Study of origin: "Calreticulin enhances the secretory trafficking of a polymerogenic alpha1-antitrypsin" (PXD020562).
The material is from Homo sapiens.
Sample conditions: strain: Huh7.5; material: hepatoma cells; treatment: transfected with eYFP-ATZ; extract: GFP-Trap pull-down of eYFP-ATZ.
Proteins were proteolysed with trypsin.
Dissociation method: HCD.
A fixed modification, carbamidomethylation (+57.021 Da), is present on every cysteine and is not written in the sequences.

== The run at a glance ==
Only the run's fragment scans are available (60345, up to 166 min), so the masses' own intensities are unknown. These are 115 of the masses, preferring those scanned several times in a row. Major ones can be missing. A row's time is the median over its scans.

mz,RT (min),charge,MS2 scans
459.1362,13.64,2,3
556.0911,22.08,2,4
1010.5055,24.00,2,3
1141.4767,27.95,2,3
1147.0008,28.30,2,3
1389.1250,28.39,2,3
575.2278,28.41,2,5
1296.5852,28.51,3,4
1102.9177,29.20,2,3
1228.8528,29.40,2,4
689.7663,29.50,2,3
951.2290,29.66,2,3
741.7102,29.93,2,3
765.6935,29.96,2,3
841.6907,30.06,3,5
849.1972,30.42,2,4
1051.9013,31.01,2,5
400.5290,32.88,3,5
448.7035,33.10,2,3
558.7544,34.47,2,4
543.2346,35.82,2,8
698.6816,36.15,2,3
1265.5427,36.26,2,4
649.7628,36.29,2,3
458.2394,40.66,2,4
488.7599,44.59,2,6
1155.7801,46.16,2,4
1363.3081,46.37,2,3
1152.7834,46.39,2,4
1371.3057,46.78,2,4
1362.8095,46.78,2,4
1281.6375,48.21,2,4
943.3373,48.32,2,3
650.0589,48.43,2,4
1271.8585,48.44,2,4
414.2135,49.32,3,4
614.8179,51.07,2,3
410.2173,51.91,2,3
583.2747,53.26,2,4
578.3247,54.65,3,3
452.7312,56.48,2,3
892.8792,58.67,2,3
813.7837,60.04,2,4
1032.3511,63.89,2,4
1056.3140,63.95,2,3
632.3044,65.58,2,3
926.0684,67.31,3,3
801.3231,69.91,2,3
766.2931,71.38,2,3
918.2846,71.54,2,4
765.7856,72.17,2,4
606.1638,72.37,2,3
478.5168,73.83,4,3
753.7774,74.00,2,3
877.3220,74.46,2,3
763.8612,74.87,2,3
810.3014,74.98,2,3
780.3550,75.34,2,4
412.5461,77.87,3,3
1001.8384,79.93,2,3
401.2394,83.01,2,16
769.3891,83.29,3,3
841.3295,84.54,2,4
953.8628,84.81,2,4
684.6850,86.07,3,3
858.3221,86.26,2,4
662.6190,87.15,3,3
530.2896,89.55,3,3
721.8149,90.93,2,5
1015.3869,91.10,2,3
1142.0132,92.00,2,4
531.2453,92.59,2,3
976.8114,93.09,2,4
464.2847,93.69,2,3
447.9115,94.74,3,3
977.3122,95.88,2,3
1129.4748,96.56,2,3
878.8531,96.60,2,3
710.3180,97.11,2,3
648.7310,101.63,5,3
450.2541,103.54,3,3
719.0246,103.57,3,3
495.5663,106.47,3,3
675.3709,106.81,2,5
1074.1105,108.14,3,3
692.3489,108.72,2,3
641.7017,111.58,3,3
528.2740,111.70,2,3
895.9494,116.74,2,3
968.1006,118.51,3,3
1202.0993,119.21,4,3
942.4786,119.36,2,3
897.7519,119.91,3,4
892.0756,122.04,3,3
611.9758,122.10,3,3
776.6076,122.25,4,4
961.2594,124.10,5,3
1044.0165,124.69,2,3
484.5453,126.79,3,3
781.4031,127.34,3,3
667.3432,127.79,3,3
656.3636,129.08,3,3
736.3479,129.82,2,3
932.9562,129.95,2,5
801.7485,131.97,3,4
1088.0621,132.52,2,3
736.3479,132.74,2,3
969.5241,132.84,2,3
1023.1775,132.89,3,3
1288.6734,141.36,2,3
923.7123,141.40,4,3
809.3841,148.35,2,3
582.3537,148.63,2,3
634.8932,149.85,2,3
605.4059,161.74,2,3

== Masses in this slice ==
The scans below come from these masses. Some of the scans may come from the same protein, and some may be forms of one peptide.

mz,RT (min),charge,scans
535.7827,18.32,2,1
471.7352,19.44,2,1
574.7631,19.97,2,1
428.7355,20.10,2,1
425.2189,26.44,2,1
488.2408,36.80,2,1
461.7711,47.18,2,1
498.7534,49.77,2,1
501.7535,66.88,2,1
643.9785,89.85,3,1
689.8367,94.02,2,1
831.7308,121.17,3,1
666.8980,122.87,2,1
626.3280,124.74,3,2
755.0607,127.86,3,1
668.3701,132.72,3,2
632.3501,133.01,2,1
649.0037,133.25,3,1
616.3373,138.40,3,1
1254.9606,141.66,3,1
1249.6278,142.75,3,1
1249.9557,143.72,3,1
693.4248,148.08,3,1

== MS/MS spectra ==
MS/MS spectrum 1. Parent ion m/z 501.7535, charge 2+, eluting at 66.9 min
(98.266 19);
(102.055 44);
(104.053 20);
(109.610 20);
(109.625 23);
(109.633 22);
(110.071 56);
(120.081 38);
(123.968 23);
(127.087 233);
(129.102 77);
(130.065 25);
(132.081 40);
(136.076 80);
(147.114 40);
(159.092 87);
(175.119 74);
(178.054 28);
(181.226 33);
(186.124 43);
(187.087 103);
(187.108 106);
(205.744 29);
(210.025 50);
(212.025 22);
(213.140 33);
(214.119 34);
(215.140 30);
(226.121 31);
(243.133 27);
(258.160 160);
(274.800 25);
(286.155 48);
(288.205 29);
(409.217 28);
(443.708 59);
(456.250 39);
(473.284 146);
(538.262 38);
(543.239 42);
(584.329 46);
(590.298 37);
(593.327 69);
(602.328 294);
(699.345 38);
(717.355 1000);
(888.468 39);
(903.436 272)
Best candidate: VWDEANLR
How sure: 0.99
Other candidates: nothing close
Assigned peaks: E immonium 102.055; W immonium 159.092; y1 175.119; a2 258.160; b2 286.155; y2 288.205; y7-NH3²⁺ 443.708; y4 473.284; y5 602.328; y6-H2O 699.345; y6 717.355; y7 903.436

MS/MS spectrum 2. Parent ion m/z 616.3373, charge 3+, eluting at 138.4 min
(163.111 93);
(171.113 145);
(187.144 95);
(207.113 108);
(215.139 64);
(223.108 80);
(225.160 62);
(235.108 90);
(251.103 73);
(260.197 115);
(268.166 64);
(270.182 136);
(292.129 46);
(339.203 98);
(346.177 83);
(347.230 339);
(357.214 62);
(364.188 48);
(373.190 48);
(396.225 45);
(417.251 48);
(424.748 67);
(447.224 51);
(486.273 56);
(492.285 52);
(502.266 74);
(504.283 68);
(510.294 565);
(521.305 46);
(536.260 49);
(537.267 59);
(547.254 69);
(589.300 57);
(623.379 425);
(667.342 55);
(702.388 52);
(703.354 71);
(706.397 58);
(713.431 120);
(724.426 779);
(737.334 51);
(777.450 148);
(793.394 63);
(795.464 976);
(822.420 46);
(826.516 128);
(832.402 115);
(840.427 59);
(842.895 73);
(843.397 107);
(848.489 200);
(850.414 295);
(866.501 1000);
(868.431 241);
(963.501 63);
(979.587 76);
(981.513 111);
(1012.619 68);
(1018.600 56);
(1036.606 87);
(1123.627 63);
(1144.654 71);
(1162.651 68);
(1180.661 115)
Best candidate: IGVFSYGSGLAATLYSLK
How sure: 0.99
Other candidates: nothing close
Assigned peaks: b2 171.113; internal-TL-CO 187.144; internal-FS-CO 207.113; internal-TL 215.139; internal-SY-CO 223.108; internal-FS 235.108; internal-SY 251.103; y2 260.197; b3 270.182; internal-LYS-H2O 346.177; y3 347.230; internal-LAAT 357.214; internal-LYS 364.188; b4 417.251; y8-H2O²⁺ 424.748; b5-H2O 486.273; y4-H2O 492.285; b5 504.283; y4 510.294; y5 623.379; b6 667.342; y6 724.426; y7-H2O 777.450; b8-H2O 793.394; y7 795.464; y8-H2O 848.489; b9-H2O 850.414; y8 866.501; b10-H2O 963.501; y9 979.587; b10 981.513; y10-H2O 1018.600; y10 1036.606; y12-H2O 1162.651; y12 1180.661

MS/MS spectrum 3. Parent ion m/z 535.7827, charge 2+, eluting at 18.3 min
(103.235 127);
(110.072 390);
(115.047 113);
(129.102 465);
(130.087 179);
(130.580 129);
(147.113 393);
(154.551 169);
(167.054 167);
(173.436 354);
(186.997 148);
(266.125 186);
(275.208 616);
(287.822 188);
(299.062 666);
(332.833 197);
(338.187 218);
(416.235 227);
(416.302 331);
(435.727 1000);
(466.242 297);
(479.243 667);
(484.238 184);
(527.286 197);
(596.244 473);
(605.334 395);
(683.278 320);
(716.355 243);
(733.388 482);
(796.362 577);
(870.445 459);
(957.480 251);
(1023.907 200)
Best candidate: ISHQSQDKK
How sure: 0.99
Other candidates: nothing close
Assigned peaks: H immonium 110.072; y1-H2O 129.102; y1-NH3 130.087; y1 147.113; internal-HQ 266.125; y2 275.208; b3 338.187; y7²⁺ 435.727; b4 466.242; y8²⁺ 479.243; y5 605.334; y6-NH3 716.355; y6 733.388; b7 796.362; y7 870.445; y8 957.480

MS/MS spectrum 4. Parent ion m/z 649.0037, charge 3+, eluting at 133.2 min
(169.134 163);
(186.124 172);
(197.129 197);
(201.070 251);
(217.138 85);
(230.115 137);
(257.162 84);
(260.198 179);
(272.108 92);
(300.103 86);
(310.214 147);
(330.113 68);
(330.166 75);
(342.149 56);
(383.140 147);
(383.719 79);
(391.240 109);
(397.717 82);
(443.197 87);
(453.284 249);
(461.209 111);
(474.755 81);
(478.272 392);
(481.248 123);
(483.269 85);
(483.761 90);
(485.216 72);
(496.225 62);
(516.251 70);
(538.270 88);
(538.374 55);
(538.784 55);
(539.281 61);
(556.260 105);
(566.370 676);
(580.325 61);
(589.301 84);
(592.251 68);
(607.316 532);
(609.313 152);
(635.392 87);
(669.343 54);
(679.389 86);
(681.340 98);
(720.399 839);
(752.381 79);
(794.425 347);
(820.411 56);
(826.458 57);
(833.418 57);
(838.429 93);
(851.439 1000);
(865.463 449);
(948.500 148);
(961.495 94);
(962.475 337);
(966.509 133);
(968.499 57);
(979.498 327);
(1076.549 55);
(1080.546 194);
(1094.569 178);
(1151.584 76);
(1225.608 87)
Best candidate: no confident match

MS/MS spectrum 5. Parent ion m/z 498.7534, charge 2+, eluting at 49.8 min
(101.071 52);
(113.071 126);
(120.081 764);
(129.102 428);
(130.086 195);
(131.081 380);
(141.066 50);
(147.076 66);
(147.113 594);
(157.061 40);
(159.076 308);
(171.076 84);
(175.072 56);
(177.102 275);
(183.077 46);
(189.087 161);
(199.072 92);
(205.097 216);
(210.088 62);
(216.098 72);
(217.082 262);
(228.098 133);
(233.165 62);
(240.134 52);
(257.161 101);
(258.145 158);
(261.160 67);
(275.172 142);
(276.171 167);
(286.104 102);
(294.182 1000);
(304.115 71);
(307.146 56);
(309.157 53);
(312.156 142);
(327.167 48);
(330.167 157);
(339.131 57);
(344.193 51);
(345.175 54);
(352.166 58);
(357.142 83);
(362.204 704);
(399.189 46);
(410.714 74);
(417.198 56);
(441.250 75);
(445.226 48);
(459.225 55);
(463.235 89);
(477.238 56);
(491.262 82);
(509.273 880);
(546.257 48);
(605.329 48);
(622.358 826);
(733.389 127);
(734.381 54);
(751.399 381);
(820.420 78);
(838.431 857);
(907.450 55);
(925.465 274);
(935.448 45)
Best candidate: ASSELFSQK
How sure: 0.99
Other candidates: nothing close
Assigned peaks: Q immonium 101.071; F immonium 120.081; y1-H2O 129.102; y1-NH3 130.086; a2 131.081; b2-H2O 141.066; internal-SS-CO 147.076; y1 147.113; internal-SS-H2O 157.061; b2 159.076; internal-SS 175.072; internal-SE-CO 189.087; internal-SE-H2O 199.072; internal-SQ 216.098; internal-SE 217.082; b3-H2O 228.098; internal-LF-CO 233.165; y2-H2O 257.161; y2-NH3 258.145; internal-LF 261.160; y2 275.172; internal-SSE-H2O 286.104; internal-SSE 304.115; internal-SEL-H2O 312.156; internal-SEL 330.167; y3-H2O 344.193; y3-NH3 345.175; b4-H2O 357.142; y3 362.204; y7-H2O²⁺ 410.714; internal-SSEL 417.198; y8²⁺ 463.235; internal-SELF 477.238; y4-H2O 491.262; y4 509.273; y5-NH3 605.329; y5 622.358; y6-H2O 733.389; y6 751.399; y7-H2O 820.420; y7 838.431; y8-H2O 907.450; y8 925.465

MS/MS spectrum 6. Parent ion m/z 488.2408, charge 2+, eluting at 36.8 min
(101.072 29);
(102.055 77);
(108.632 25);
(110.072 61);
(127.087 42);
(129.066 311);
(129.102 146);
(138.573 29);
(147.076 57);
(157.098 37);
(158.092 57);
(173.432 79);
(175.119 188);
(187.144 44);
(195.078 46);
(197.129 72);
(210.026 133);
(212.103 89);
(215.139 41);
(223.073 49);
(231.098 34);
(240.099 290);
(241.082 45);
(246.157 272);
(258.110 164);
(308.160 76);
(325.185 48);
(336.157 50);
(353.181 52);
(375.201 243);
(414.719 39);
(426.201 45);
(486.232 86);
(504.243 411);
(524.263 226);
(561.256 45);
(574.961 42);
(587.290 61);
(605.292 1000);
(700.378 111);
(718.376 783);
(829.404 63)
Best candidate: EQLTEEAR
How sure: 0.99
Other candidates: nothing close
Assigned peaks: Q immonium 101.072; a1 102.055; y1-NH3 158.092; y1 175.119; internal-LT-CO 187.144; internal-LT-H2O 197.129; internal-LT 215.139; internal-TE 231.098; b2-H2O 240.099; b2-NH3 241.082; y2 246.157; b2 258.110; b3-H2O 353.181; y3 375.201; y7-H2O²⁺ 414.719; y4-H2O 486.232; y4 504.243; y5 605.292; y6 718.376; y7-NH3 829.404

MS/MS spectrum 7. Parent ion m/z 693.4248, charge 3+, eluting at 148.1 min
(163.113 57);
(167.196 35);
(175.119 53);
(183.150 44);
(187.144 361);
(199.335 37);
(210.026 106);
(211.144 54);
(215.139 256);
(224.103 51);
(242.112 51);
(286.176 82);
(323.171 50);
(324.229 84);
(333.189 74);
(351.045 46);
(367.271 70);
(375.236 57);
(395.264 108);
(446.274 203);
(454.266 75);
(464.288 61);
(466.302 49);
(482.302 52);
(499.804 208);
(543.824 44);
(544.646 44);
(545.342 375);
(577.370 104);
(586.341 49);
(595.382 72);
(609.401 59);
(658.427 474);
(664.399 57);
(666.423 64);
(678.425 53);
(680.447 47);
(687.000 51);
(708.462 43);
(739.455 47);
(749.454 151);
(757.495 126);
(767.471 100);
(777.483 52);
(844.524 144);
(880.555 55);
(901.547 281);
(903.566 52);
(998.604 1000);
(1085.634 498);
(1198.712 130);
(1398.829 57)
Best candidate: TLAPLLASLLSPGSVLVLSAR
How sure: 0.99
Other candidates: nothing close
Assigned peaks: y1 175.119; internal-PL-CO 183.150; a2 187.144; internal-PL 211.144; b2 215.139; internal-SPG-H2O 224.103; internal-SPG 242.112; b3 286.176; internal-PLL 324.229; y3 333.189; internal-LAPL 395.264; y4 446.274; internal-PGSVL 454.266; y10²⁺ 499.804; y5 545.342; internal-PLLASL 595.382; b6 609.401; y6 658.427; b8-H2O 749.454; y7 757.495; b8 767.471; y8 844.524; b9 880.555; y9 901.547; y10 998.604; y11 1085.634; y12 1198.712; y14 1398.829

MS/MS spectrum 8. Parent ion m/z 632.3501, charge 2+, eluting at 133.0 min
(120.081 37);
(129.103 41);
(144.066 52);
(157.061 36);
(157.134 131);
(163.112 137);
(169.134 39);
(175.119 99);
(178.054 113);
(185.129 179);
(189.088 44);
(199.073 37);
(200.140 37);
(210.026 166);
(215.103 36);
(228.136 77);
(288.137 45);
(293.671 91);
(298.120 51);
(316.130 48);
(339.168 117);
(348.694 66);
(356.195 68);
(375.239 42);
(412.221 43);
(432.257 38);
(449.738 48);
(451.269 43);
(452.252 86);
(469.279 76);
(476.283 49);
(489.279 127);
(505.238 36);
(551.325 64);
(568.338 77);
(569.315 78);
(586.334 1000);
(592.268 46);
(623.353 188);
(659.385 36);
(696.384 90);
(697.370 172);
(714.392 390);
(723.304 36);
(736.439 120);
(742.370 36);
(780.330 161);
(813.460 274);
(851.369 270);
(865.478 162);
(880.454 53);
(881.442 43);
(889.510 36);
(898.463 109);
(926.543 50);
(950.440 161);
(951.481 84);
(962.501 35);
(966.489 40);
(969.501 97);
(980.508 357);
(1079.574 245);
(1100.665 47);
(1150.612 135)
Best candidate: IAVDELFTSLR
How sure: 0.99
Other candidates: nothing close
Assigned peaks: F immonium 120.081; a2 157.134; y1 175.119; b2 185.129; y3 375.239; y4 476.283; y5 623.353; y6 736.439; y7 865.478; y8-H2O 962.501; y8 980.508; y9 1079.574; y10 1150.612

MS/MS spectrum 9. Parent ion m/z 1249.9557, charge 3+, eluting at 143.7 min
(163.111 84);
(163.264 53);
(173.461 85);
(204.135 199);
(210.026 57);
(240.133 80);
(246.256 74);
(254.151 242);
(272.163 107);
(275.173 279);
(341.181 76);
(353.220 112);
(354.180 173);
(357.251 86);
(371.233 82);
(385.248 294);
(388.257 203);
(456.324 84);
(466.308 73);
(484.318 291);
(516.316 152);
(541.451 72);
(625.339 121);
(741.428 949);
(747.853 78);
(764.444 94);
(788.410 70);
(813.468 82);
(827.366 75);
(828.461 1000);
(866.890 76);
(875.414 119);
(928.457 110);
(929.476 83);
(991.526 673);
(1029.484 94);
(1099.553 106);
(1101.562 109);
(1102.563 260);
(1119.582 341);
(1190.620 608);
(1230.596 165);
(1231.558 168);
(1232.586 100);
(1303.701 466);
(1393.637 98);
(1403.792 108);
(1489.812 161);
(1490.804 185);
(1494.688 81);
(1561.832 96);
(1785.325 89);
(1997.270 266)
Best candidate: ASLLVSNQN[Deamidated]GNMYTSSVYGSLASVLAQYSPQQLAGK
How sure: 0.70
Other candidates: ASLLVSN[Deamidated]QNGNMYTSSVYGSLASVLAQYSPQQLAGK 0.15; ASLLVSNQNGN[Deamidated]MYTSSVYGSLASVLAQYSPQQLAGK 0.10
Assigned peaks under the best match: y2 204.135; b3-H2O 254.151; b3 272.163; y3 275.173; internal-PQQ 354.180; a4 357.251; y4-NH3 371.233; b4 385.248; y4 388.257; b5-H2O 466.308; b5 484.318; y5 516.316; y7 741.428; y8 828.461; y9 991.526; b11 1099.553; y10-H2O 1101.562; y10-NH3 1102.563; y10 1119.582; y11 1190.620; b12 1230.596; y12 1303.701; b13 1393.637; y14 1489.812; y14 13C 1490.804; b14 1494.688

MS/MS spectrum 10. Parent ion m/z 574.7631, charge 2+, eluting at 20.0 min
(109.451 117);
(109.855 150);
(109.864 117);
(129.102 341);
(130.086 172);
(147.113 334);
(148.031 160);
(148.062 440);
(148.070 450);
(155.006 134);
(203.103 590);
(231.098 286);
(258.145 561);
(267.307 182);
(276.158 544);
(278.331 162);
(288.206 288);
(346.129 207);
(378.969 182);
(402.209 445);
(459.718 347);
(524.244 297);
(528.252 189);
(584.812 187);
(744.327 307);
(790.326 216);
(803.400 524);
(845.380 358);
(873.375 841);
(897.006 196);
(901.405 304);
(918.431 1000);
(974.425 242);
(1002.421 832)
Best candidate: TEDQRNEEK
How sure: 0.99
Other candidates: nothing close
Assigned peaks: y1-H2O 129.102; y1-NH3 130.086; y1 147.113; a2 203.103; b2 231.098; y2-H2O 258.145; y2 276.158; b3 346.129; y6²⁺ 402.209; y7²⁺ 459.718; y8²⁺ 524.244; internal-QRNE 528.252; b6 744.327; y6 803.400; a7 845.380; b7 873.375; y7-NH3 901.405; y7 918.431; a8 974.425; b8 1002.421

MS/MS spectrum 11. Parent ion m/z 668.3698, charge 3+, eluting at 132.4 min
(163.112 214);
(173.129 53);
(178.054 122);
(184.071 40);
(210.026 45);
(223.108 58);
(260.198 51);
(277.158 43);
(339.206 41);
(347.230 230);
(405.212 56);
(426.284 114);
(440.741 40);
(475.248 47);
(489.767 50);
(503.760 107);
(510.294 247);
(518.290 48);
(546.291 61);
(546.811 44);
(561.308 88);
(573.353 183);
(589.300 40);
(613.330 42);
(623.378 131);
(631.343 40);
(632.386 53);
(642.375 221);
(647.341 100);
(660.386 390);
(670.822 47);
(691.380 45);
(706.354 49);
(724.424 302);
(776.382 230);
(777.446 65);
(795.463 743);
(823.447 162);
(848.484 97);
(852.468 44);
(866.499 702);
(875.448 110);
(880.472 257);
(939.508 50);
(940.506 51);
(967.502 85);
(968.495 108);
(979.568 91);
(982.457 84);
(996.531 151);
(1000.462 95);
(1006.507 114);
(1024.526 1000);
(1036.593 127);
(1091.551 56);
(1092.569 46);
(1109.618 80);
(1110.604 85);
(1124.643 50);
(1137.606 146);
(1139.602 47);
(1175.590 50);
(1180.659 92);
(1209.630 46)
Compared with scan 2, this peptide measures about 156.10 Da heavier. The peaks in common include scan 2's y3, y4, y5, y6, y7, y8, y10 and y12. Moved by the same mass: that scan's b3 to 426.284 (b4 here), b4 to 573.353 (b5 here), b5 to 660.386 (b6 here), b6 to 823.447 (b7 here), b10 to 1137.606 (b11 here).
Best candidate: RIGVFSYGSGLAATLYSLK
How sure: 0.99
Other candidates: nothing close
Assigned peaks: y2 260.198; internal-LY 277.158; y3 347.230; b4 426.284; b8²⁺ 440.741; b9-H2O²⁺ 475.248; b10-H2O²⁺ 503.760; y4 510.294; b5 573.353; y5 623.378; b13-H2O²⁺ 631.343; a6 632.386; b6-H2O 642.375; b6 660.386; y6 724.424; y7-H2O 777.446; y7 795.463; b7 823.447; y8-H2O 848.484; y8 866.499; b8 880.472; a9 939.508; a9 13C 940.506; b9 967.502; a10 996.531; b10-H2O 1006.507; b10 1024.526; y10 1036.593; a11 1109.618; b11 1137.606; y12 1180.659

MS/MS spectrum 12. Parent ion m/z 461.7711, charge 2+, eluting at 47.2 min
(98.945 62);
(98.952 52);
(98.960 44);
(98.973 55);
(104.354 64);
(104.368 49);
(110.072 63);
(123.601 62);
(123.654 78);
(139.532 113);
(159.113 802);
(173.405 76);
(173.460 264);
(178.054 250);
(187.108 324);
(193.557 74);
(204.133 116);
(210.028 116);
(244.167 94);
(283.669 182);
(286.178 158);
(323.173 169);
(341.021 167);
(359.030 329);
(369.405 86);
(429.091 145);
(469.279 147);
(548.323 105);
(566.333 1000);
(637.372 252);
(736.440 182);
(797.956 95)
Best candidate: SVVAPPGAPK
How sure: 0.99
Other candidates: nothing close
Assigned peaks: a2 159.113; b2 187.108; y2 244.167; y6²⁺ 283.669; b3 286.178; internal-APPG 323.173; y5 469.279; y6 566.333; y7 637.372; y8 736.440

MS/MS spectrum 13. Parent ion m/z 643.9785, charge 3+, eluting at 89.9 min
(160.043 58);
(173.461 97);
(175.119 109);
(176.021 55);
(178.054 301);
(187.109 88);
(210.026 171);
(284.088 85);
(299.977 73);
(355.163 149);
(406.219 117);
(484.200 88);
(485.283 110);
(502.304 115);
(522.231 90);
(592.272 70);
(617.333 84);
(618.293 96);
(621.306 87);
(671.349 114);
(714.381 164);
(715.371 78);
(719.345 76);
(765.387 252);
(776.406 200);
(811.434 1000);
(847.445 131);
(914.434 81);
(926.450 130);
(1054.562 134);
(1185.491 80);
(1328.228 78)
Best candidate: EGDVTSGMVKDPPDVLDR
How sure: 0.99
Other candidates: nothing close
Assigned peaks: y1 175.119; b3-H2O 284.088; y7²⁺ 406.219; b5-H2O 484.200; y4 502.304; y5 617.333; y12²⁺ 671.349; y6 714.381; y14²⁺ 765.387; y7 811.434; y8 926.450; y9 1054.562

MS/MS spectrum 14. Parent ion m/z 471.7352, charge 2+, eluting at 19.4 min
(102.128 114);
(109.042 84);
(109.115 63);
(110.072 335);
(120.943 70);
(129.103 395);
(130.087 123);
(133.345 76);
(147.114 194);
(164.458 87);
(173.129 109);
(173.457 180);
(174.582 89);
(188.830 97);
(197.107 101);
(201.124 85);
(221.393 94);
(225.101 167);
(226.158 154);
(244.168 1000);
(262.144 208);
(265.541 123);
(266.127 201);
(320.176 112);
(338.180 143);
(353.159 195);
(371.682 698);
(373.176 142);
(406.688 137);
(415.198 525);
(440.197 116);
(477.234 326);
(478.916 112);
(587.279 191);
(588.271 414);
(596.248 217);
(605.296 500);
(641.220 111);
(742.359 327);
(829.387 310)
Compared with scan 3, the neutral mass is about 128.09 Da lighter. The peaks in common include that scan's b3 and y1. Moved by the same mass, divided by the ion's charge: that scan's y5 to 477.234 (y4 here), y6 to 605.296 (y5 here), y7 to 742.359 (y6 here), y7²⁺ to 371.682 (y6²⁺ here), y8 to 829.387 (y7 here).
Best candidate: ISHQSQDK
How sure: 0.99
Other candidates: nothing close
Assigned peaks: H immonium 110.072; y1-H2O 129.103; y1-NH3 130.087; y1 147.114; a2 173.129; internal-SH-CO 197.107; b2 201.124; internal-SH 225.101; y2 262.144; internal-HQ 266.127; b3-H2O 320.176; b3 338.180; internal-SHQ 353.159; y6²⁺ 371.682; y3-NH3 373.176; y7-NH3²⁺ 406.688; y7²⁺ 415.198; y4 477.234; y5-H2O 587.279; y5-NH3 588.271; y5 605.296; y6 742.359; y7 829.387

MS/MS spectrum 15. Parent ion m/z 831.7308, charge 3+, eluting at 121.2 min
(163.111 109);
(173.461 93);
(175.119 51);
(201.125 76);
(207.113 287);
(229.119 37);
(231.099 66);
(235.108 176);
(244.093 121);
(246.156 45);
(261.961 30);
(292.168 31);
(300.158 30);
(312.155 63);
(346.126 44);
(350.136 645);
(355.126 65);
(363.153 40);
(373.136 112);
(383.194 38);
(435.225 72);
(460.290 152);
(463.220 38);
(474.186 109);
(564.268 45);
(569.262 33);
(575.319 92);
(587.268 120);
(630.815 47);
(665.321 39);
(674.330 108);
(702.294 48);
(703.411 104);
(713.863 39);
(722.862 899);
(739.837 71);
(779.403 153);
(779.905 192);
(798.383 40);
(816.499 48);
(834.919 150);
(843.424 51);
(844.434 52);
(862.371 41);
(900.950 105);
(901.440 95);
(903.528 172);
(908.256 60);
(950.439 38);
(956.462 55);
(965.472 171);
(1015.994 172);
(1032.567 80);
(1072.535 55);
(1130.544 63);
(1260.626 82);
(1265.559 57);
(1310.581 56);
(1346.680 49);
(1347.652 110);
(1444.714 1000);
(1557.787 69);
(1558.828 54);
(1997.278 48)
Best candidate: unknown

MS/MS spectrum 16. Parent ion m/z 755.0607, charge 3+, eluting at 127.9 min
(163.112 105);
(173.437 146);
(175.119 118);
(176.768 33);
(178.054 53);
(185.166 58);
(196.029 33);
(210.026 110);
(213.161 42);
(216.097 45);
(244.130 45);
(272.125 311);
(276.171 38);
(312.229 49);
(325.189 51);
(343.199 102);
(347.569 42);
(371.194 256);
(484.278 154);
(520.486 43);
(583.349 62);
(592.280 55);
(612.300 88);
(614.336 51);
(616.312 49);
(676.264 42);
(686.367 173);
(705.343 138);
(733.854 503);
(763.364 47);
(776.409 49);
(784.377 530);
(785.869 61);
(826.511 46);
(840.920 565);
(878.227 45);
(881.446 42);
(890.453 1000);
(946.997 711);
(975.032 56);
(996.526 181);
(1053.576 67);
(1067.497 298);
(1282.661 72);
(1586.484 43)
Best candidate: GDVVIVLTGWRPGSGFTNTMR
How sure: 0.99
Other candidates: nothing close
Assigned peaks: y1 175.119; internal-VI-CO 185.166; internal-VI 213.161; internal-TN 216.097; a3 244.130; b3 272.125; internal-VVI 312.229; a4 343.199; b4 371.194; b5 484.278; b6 583.349; y11²⁺ 612.300; y12²⁺ 705.343; y13²⁺ 733.854; y14²⁺ 784.377; y15²⁺ 840.920; y16-H2O²⁺ 881.446; y16²⁺ 890.453; y17²⁺ 946.997; y18²⁺ 996.526; y10 1067.497

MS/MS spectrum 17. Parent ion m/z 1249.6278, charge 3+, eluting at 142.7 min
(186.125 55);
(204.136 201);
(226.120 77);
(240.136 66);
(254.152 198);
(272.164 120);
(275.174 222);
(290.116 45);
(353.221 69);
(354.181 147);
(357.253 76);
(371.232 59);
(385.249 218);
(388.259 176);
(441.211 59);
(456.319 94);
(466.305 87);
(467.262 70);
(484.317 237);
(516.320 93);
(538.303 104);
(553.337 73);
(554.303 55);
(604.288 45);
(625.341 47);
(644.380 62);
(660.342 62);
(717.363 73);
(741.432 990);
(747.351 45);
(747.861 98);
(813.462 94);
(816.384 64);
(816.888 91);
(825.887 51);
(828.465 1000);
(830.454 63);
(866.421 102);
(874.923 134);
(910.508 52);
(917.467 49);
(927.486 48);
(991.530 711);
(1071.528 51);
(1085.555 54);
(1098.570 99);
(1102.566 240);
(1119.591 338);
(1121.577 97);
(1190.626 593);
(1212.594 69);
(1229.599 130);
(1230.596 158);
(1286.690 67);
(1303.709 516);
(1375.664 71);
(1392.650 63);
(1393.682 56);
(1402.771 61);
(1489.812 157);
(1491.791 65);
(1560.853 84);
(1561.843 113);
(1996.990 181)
Best candidate: ASLLVSNQNGNMYTSSVYGSLASVLAQYSPQQLAGK
How sure: 0.99
Other candidates: nothing close
Assigned peaks: y2-H2O 186.125; y2 204.136; internal-PQ 226.120; b3-H2O 254.152; b3 272.164; y3 275.174; internal-PQQ 354.181; a4 357.253; y4-NH3 371.232; b4 385.249; y4 388.259; internal-SPQQ 441.211; b5-H2O 466.305; b5 484.317; y5 516.320; internal-PQQLA 538.303; b6-H2O 553.337; y6 644.380; y7 741.432; b8 813.462; y8 828.465; y9 991.530; b11 1098.570; y10-NH3 1102.566; y10 1119.591; y11 1190.626; b12 1229.599; b12 13C 1230.596; y12-NH3 1286.690; y12 1303.709; y13 1402.771; y14 1489.812; y15 1560.853; y15 13C 1561.843

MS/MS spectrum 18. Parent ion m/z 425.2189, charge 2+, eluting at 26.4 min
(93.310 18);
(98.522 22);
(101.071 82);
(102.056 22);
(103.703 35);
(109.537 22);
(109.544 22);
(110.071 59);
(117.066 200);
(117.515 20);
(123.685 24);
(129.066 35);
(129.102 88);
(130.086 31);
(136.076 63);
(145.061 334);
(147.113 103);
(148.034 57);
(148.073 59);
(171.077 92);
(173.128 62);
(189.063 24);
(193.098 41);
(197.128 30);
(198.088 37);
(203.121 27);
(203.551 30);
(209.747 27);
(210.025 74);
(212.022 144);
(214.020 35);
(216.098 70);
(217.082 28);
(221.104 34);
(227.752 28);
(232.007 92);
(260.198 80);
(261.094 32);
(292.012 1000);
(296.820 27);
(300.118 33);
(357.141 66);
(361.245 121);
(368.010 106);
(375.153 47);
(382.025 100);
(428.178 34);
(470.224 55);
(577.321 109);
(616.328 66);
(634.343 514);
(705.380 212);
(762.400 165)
Best candidate: SGAGSETLK
How sure: 0.99
Other candidates: nothing close
Assigned peaks: internal-GA-CO 101.071; E immonium 102.056; a2 117.066; internal-GA 129.066; y1-H2O 129.102; y1-NH3 130.086; b2 145.061; y1 147.113; b3-H2O 198.088; b3 216.098; internal-SE 217.082; y2 260.198; y3 361.245; internal-GSET 375.153; y5 577.321; y6-H2O 616.328; y6 634.343; y7 705.380; y8 762.400

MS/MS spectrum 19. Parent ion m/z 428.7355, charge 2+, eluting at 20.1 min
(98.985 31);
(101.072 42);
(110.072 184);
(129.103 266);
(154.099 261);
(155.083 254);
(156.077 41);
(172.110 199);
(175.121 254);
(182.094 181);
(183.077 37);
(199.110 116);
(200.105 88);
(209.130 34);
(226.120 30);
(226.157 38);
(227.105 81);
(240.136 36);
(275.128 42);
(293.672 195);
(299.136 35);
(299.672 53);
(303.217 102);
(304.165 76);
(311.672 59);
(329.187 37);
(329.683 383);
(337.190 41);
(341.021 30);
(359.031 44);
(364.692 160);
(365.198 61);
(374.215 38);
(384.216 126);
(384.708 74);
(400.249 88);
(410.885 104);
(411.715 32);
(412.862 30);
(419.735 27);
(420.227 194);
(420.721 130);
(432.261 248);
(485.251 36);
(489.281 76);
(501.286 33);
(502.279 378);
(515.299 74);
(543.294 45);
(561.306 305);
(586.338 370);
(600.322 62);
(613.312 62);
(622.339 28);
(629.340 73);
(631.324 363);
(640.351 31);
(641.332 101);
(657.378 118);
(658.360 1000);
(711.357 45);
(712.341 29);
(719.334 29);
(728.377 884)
Best candidate: KPEGAQAR
How sure: 0.99
Other candidates: nothing close
Assigned peaks: Q immonium 101.072; y1 175.121; b2-NH3 209.130; b2 226.157; b3-H2O 337.190; y7²⁺ 364.692; y3 374.215; prec-H2O²⁺ 419.735; prec-NH3²⁺ 420.227; y5-NH3 485.251; y5 502.279; y6-H2O 613.312; y6 631.324; y7-NH3 711.357; y7 728.377

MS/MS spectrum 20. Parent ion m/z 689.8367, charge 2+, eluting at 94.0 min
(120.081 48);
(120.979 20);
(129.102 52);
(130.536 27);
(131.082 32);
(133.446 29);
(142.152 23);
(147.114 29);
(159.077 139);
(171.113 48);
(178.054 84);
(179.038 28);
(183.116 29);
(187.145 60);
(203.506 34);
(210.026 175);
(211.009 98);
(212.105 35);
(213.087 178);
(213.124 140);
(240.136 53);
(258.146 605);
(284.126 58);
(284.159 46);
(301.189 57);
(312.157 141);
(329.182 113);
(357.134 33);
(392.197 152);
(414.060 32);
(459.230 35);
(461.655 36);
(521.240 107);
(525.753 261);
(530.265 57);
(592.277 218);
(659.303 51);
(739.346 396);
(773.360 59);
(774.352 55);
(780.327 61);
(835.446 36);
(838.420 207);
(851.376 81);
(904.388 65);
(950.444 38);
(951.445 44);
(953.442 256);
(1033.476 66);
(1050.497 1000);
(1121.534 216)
Best candidate: TGVAPDVFAENMK
How sure: 0.99
Other candidates: nothing close
Assigned peaks: F immonium 120.081; y1-H2O 129.102; a2 131.082; y1 147.114; b2 159.077; internal-VA 171.113; internal-PD 213.087; b3-H2O 240.136; b3 258.146; internal-APD 284.126; a4 301.189; internal-PDV 312.157; b4 329.182; y3 392.197; y4 521.240; y9²⁺ 525.753; internal-PDVFA 530.265; y5 592.277; internal-PDVFAE 659.303; y6 739.346; y7 838.420; y8 953.442; y9-NH3 1033.476; y9 1050.497; y10 1121.534

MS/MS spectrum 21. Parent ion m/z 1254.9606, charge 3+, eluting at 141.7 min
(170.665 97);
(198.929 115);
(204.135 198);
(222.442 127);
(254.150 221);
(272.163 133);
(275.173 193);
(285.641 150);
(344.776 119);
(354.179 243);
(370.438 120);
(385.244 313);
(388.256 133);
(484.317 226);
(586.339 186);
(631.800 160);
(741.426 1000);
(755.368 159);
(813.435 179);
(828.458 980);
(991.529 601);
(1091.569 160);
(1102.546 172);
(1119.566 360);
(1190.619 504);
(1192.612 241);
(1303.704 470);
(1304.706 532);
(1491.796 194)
Against scan 17, the neutral mass is about 16.00 Da heavier. Recurring here: that scan's y3, y4, y7, y8, y9, y10, y11 and y12.
Best candidate: ASLLVSNQNGNM[Oxidation]YTSSVYGSLASVLAQYSPQQLAGK
How sure: 0.90
Other candidates: nothing close
Assigned peaks: y2 204.135; b3-H2O 254.150; b3 272.163; y3 275.173; internal-PQQ 354.179; b4 385.244; y4 388.256; b5 484.317; y7 741.426; b8 813.435; y8 828.458; y9 991.529; y10-NH3 1102.546; y10 1119.566; y11 1190.619; y12 1303.704; y12 13C 1304.706

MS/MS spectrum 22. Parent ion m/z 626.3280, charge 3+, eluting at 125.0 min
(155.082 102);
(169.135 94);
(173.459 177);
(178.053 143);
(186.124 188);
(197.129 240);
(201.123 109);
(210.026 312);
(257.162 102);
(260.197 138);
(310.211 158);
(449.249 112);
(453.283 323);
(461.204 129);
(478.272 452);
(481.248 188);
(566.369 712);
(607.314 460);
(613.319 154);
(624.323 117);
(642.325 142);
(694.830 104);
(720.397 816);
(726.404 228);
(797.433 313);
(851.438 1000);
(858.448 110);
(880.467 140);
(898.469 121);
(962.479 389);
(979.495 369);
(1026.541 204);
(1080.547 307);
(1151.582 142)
Best candidate: AGKPVICATQMLESMIK
How sure: 0.99
Other candidates: nothing close
Assigned peaks: internal-PV-CO 169.135; internal-GK 186.124; internal-PV 197.129; b3 257.162; y2 260.197; internal-PVI 310.211; b5 453.283; internal-MLES 461.204; y4 478.272; y8-H2O²⁺ 481.248; b6 566.369; y5 607.314; internal-PVICAT 642.325; y6 720.397; b7 726.404; b8 797.433; y7 851.438; b9-H2O 880.467; y8-NH3 962.479; y8 979.495; b10 1026.541; y9 1080.547; y10 1151.582

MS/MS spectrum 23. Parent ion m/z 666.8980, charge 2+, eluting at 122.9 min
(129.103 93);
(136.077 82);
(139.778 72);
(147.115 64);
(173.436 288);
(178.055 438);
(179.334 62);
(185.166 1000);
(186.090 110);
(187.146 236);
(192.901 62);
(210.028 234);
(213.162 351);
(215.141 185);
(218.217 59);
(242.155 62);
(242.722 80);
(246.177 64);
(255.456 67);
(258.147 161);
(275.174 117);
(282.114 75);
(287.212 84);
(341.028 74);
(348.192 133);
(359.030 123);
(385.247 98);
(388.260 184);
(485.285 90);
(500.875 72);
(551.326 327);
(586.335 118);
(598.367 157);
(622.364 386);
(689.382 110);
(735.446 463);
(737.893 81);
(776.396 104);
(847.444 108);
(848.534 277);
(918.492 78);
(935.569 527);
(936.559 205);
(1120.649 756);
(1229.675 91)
Best candidate: LVGQSIIAYLQK
How sure: 0.99
Other candidates: nothing close
Assigned peaks: y1-H2O 129.103; Y immonium 136.077; y1 147.115; a2 185.166; internal-GQ 186.090; b2 213.162; internal-LQ 242.155; y2-NH3 258.147; y2 275.174; internal-SIIA 385.247; y3 388.260; y4 551.326; b6 598.367; y5 622.364; y6 735.446; y7 848.534; y8 935.569; y10 1120.649

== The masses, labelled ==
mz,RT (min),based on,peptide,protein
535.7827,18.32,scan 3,ISHQSQDKK,PHPT1
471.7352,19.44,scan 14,ISHQSQDK,PHPT1
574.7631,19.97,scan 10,TEDQRNEEK,GNAS
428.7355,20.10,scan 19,KPEGAQAR,TXLNA
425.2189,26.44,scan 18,SGAGSETLK,NUBPL
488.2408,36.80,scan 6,EQLTEEAR,DNAJB11
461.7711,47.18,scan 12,SVVAPPGAPK,GSPT1
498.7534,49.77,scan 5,ASSELFSQK,HMGCS1
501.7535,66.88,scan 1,VWDEANLR,SDSL
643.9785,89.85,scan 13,EGDVTSGMVKDPPDVLDR,ZFR
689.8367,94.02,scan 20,TGVAPDVFAENMK,HMGCS1
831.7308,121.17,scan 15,not assigned,-
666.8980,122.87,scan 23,LVGQSIIAYLQK,COPA
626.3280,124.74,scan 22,AGKPVICATQMLESMIK,PKM
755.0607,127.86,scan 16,GDVVIVLTGWRPGSGFTNTMR,PKM
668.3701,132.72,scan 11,RIGVFSYGSGLAATLYSLK,HMGCS1
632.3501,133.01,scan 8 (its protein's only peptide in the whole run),IAVDELFTSLR,SCFD2 (rests on one peptide)
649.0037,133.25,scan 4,not assigned,-
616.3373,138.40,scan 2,IGVFSYGSGLAATLYSLK,HMGCS1
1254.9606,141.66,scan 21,ASLLVSNQNGNM[Oxidation]YTSSVYGSLASVLAQYSPQQLAGK,HMGCS1
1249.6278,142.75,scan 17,ASLLVSNQNGNMYTSSVYGSLASVLAQYSPQQLAGK,HMGCS1
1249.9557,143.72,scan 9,ASLLVSNQN[Deamidated]GNMYTSSVYGSLASVLAQYSPQQLAGK (site uncertain),HMGCS1
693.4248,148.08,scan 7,TLAPLLASLLSPGSVLVLSAR,SPR

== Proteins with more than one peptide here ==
- Scans 2, 5, 9, 11, 17, 20 and 21: 5 peptides of Hydroxymethylglutaryl-CoA synthase, cytoplasmic (HMGCS1, Q01581). These scans cover residues 322-330, 333-387 and 416-428 of its 520 residues.
- Scans 3 and 14: 2 peptides of 14 kDa phosphohistidine phosphatase (PHPT1, Q9NRX4). These scans cover residues 79-87 of its 125 residues.
- Scans 16 and 22: 2 peptides of Pyruvate kinase PKM (PKM, P14618). These scans cover residues 320-336 and 506-526 of its 531 residues.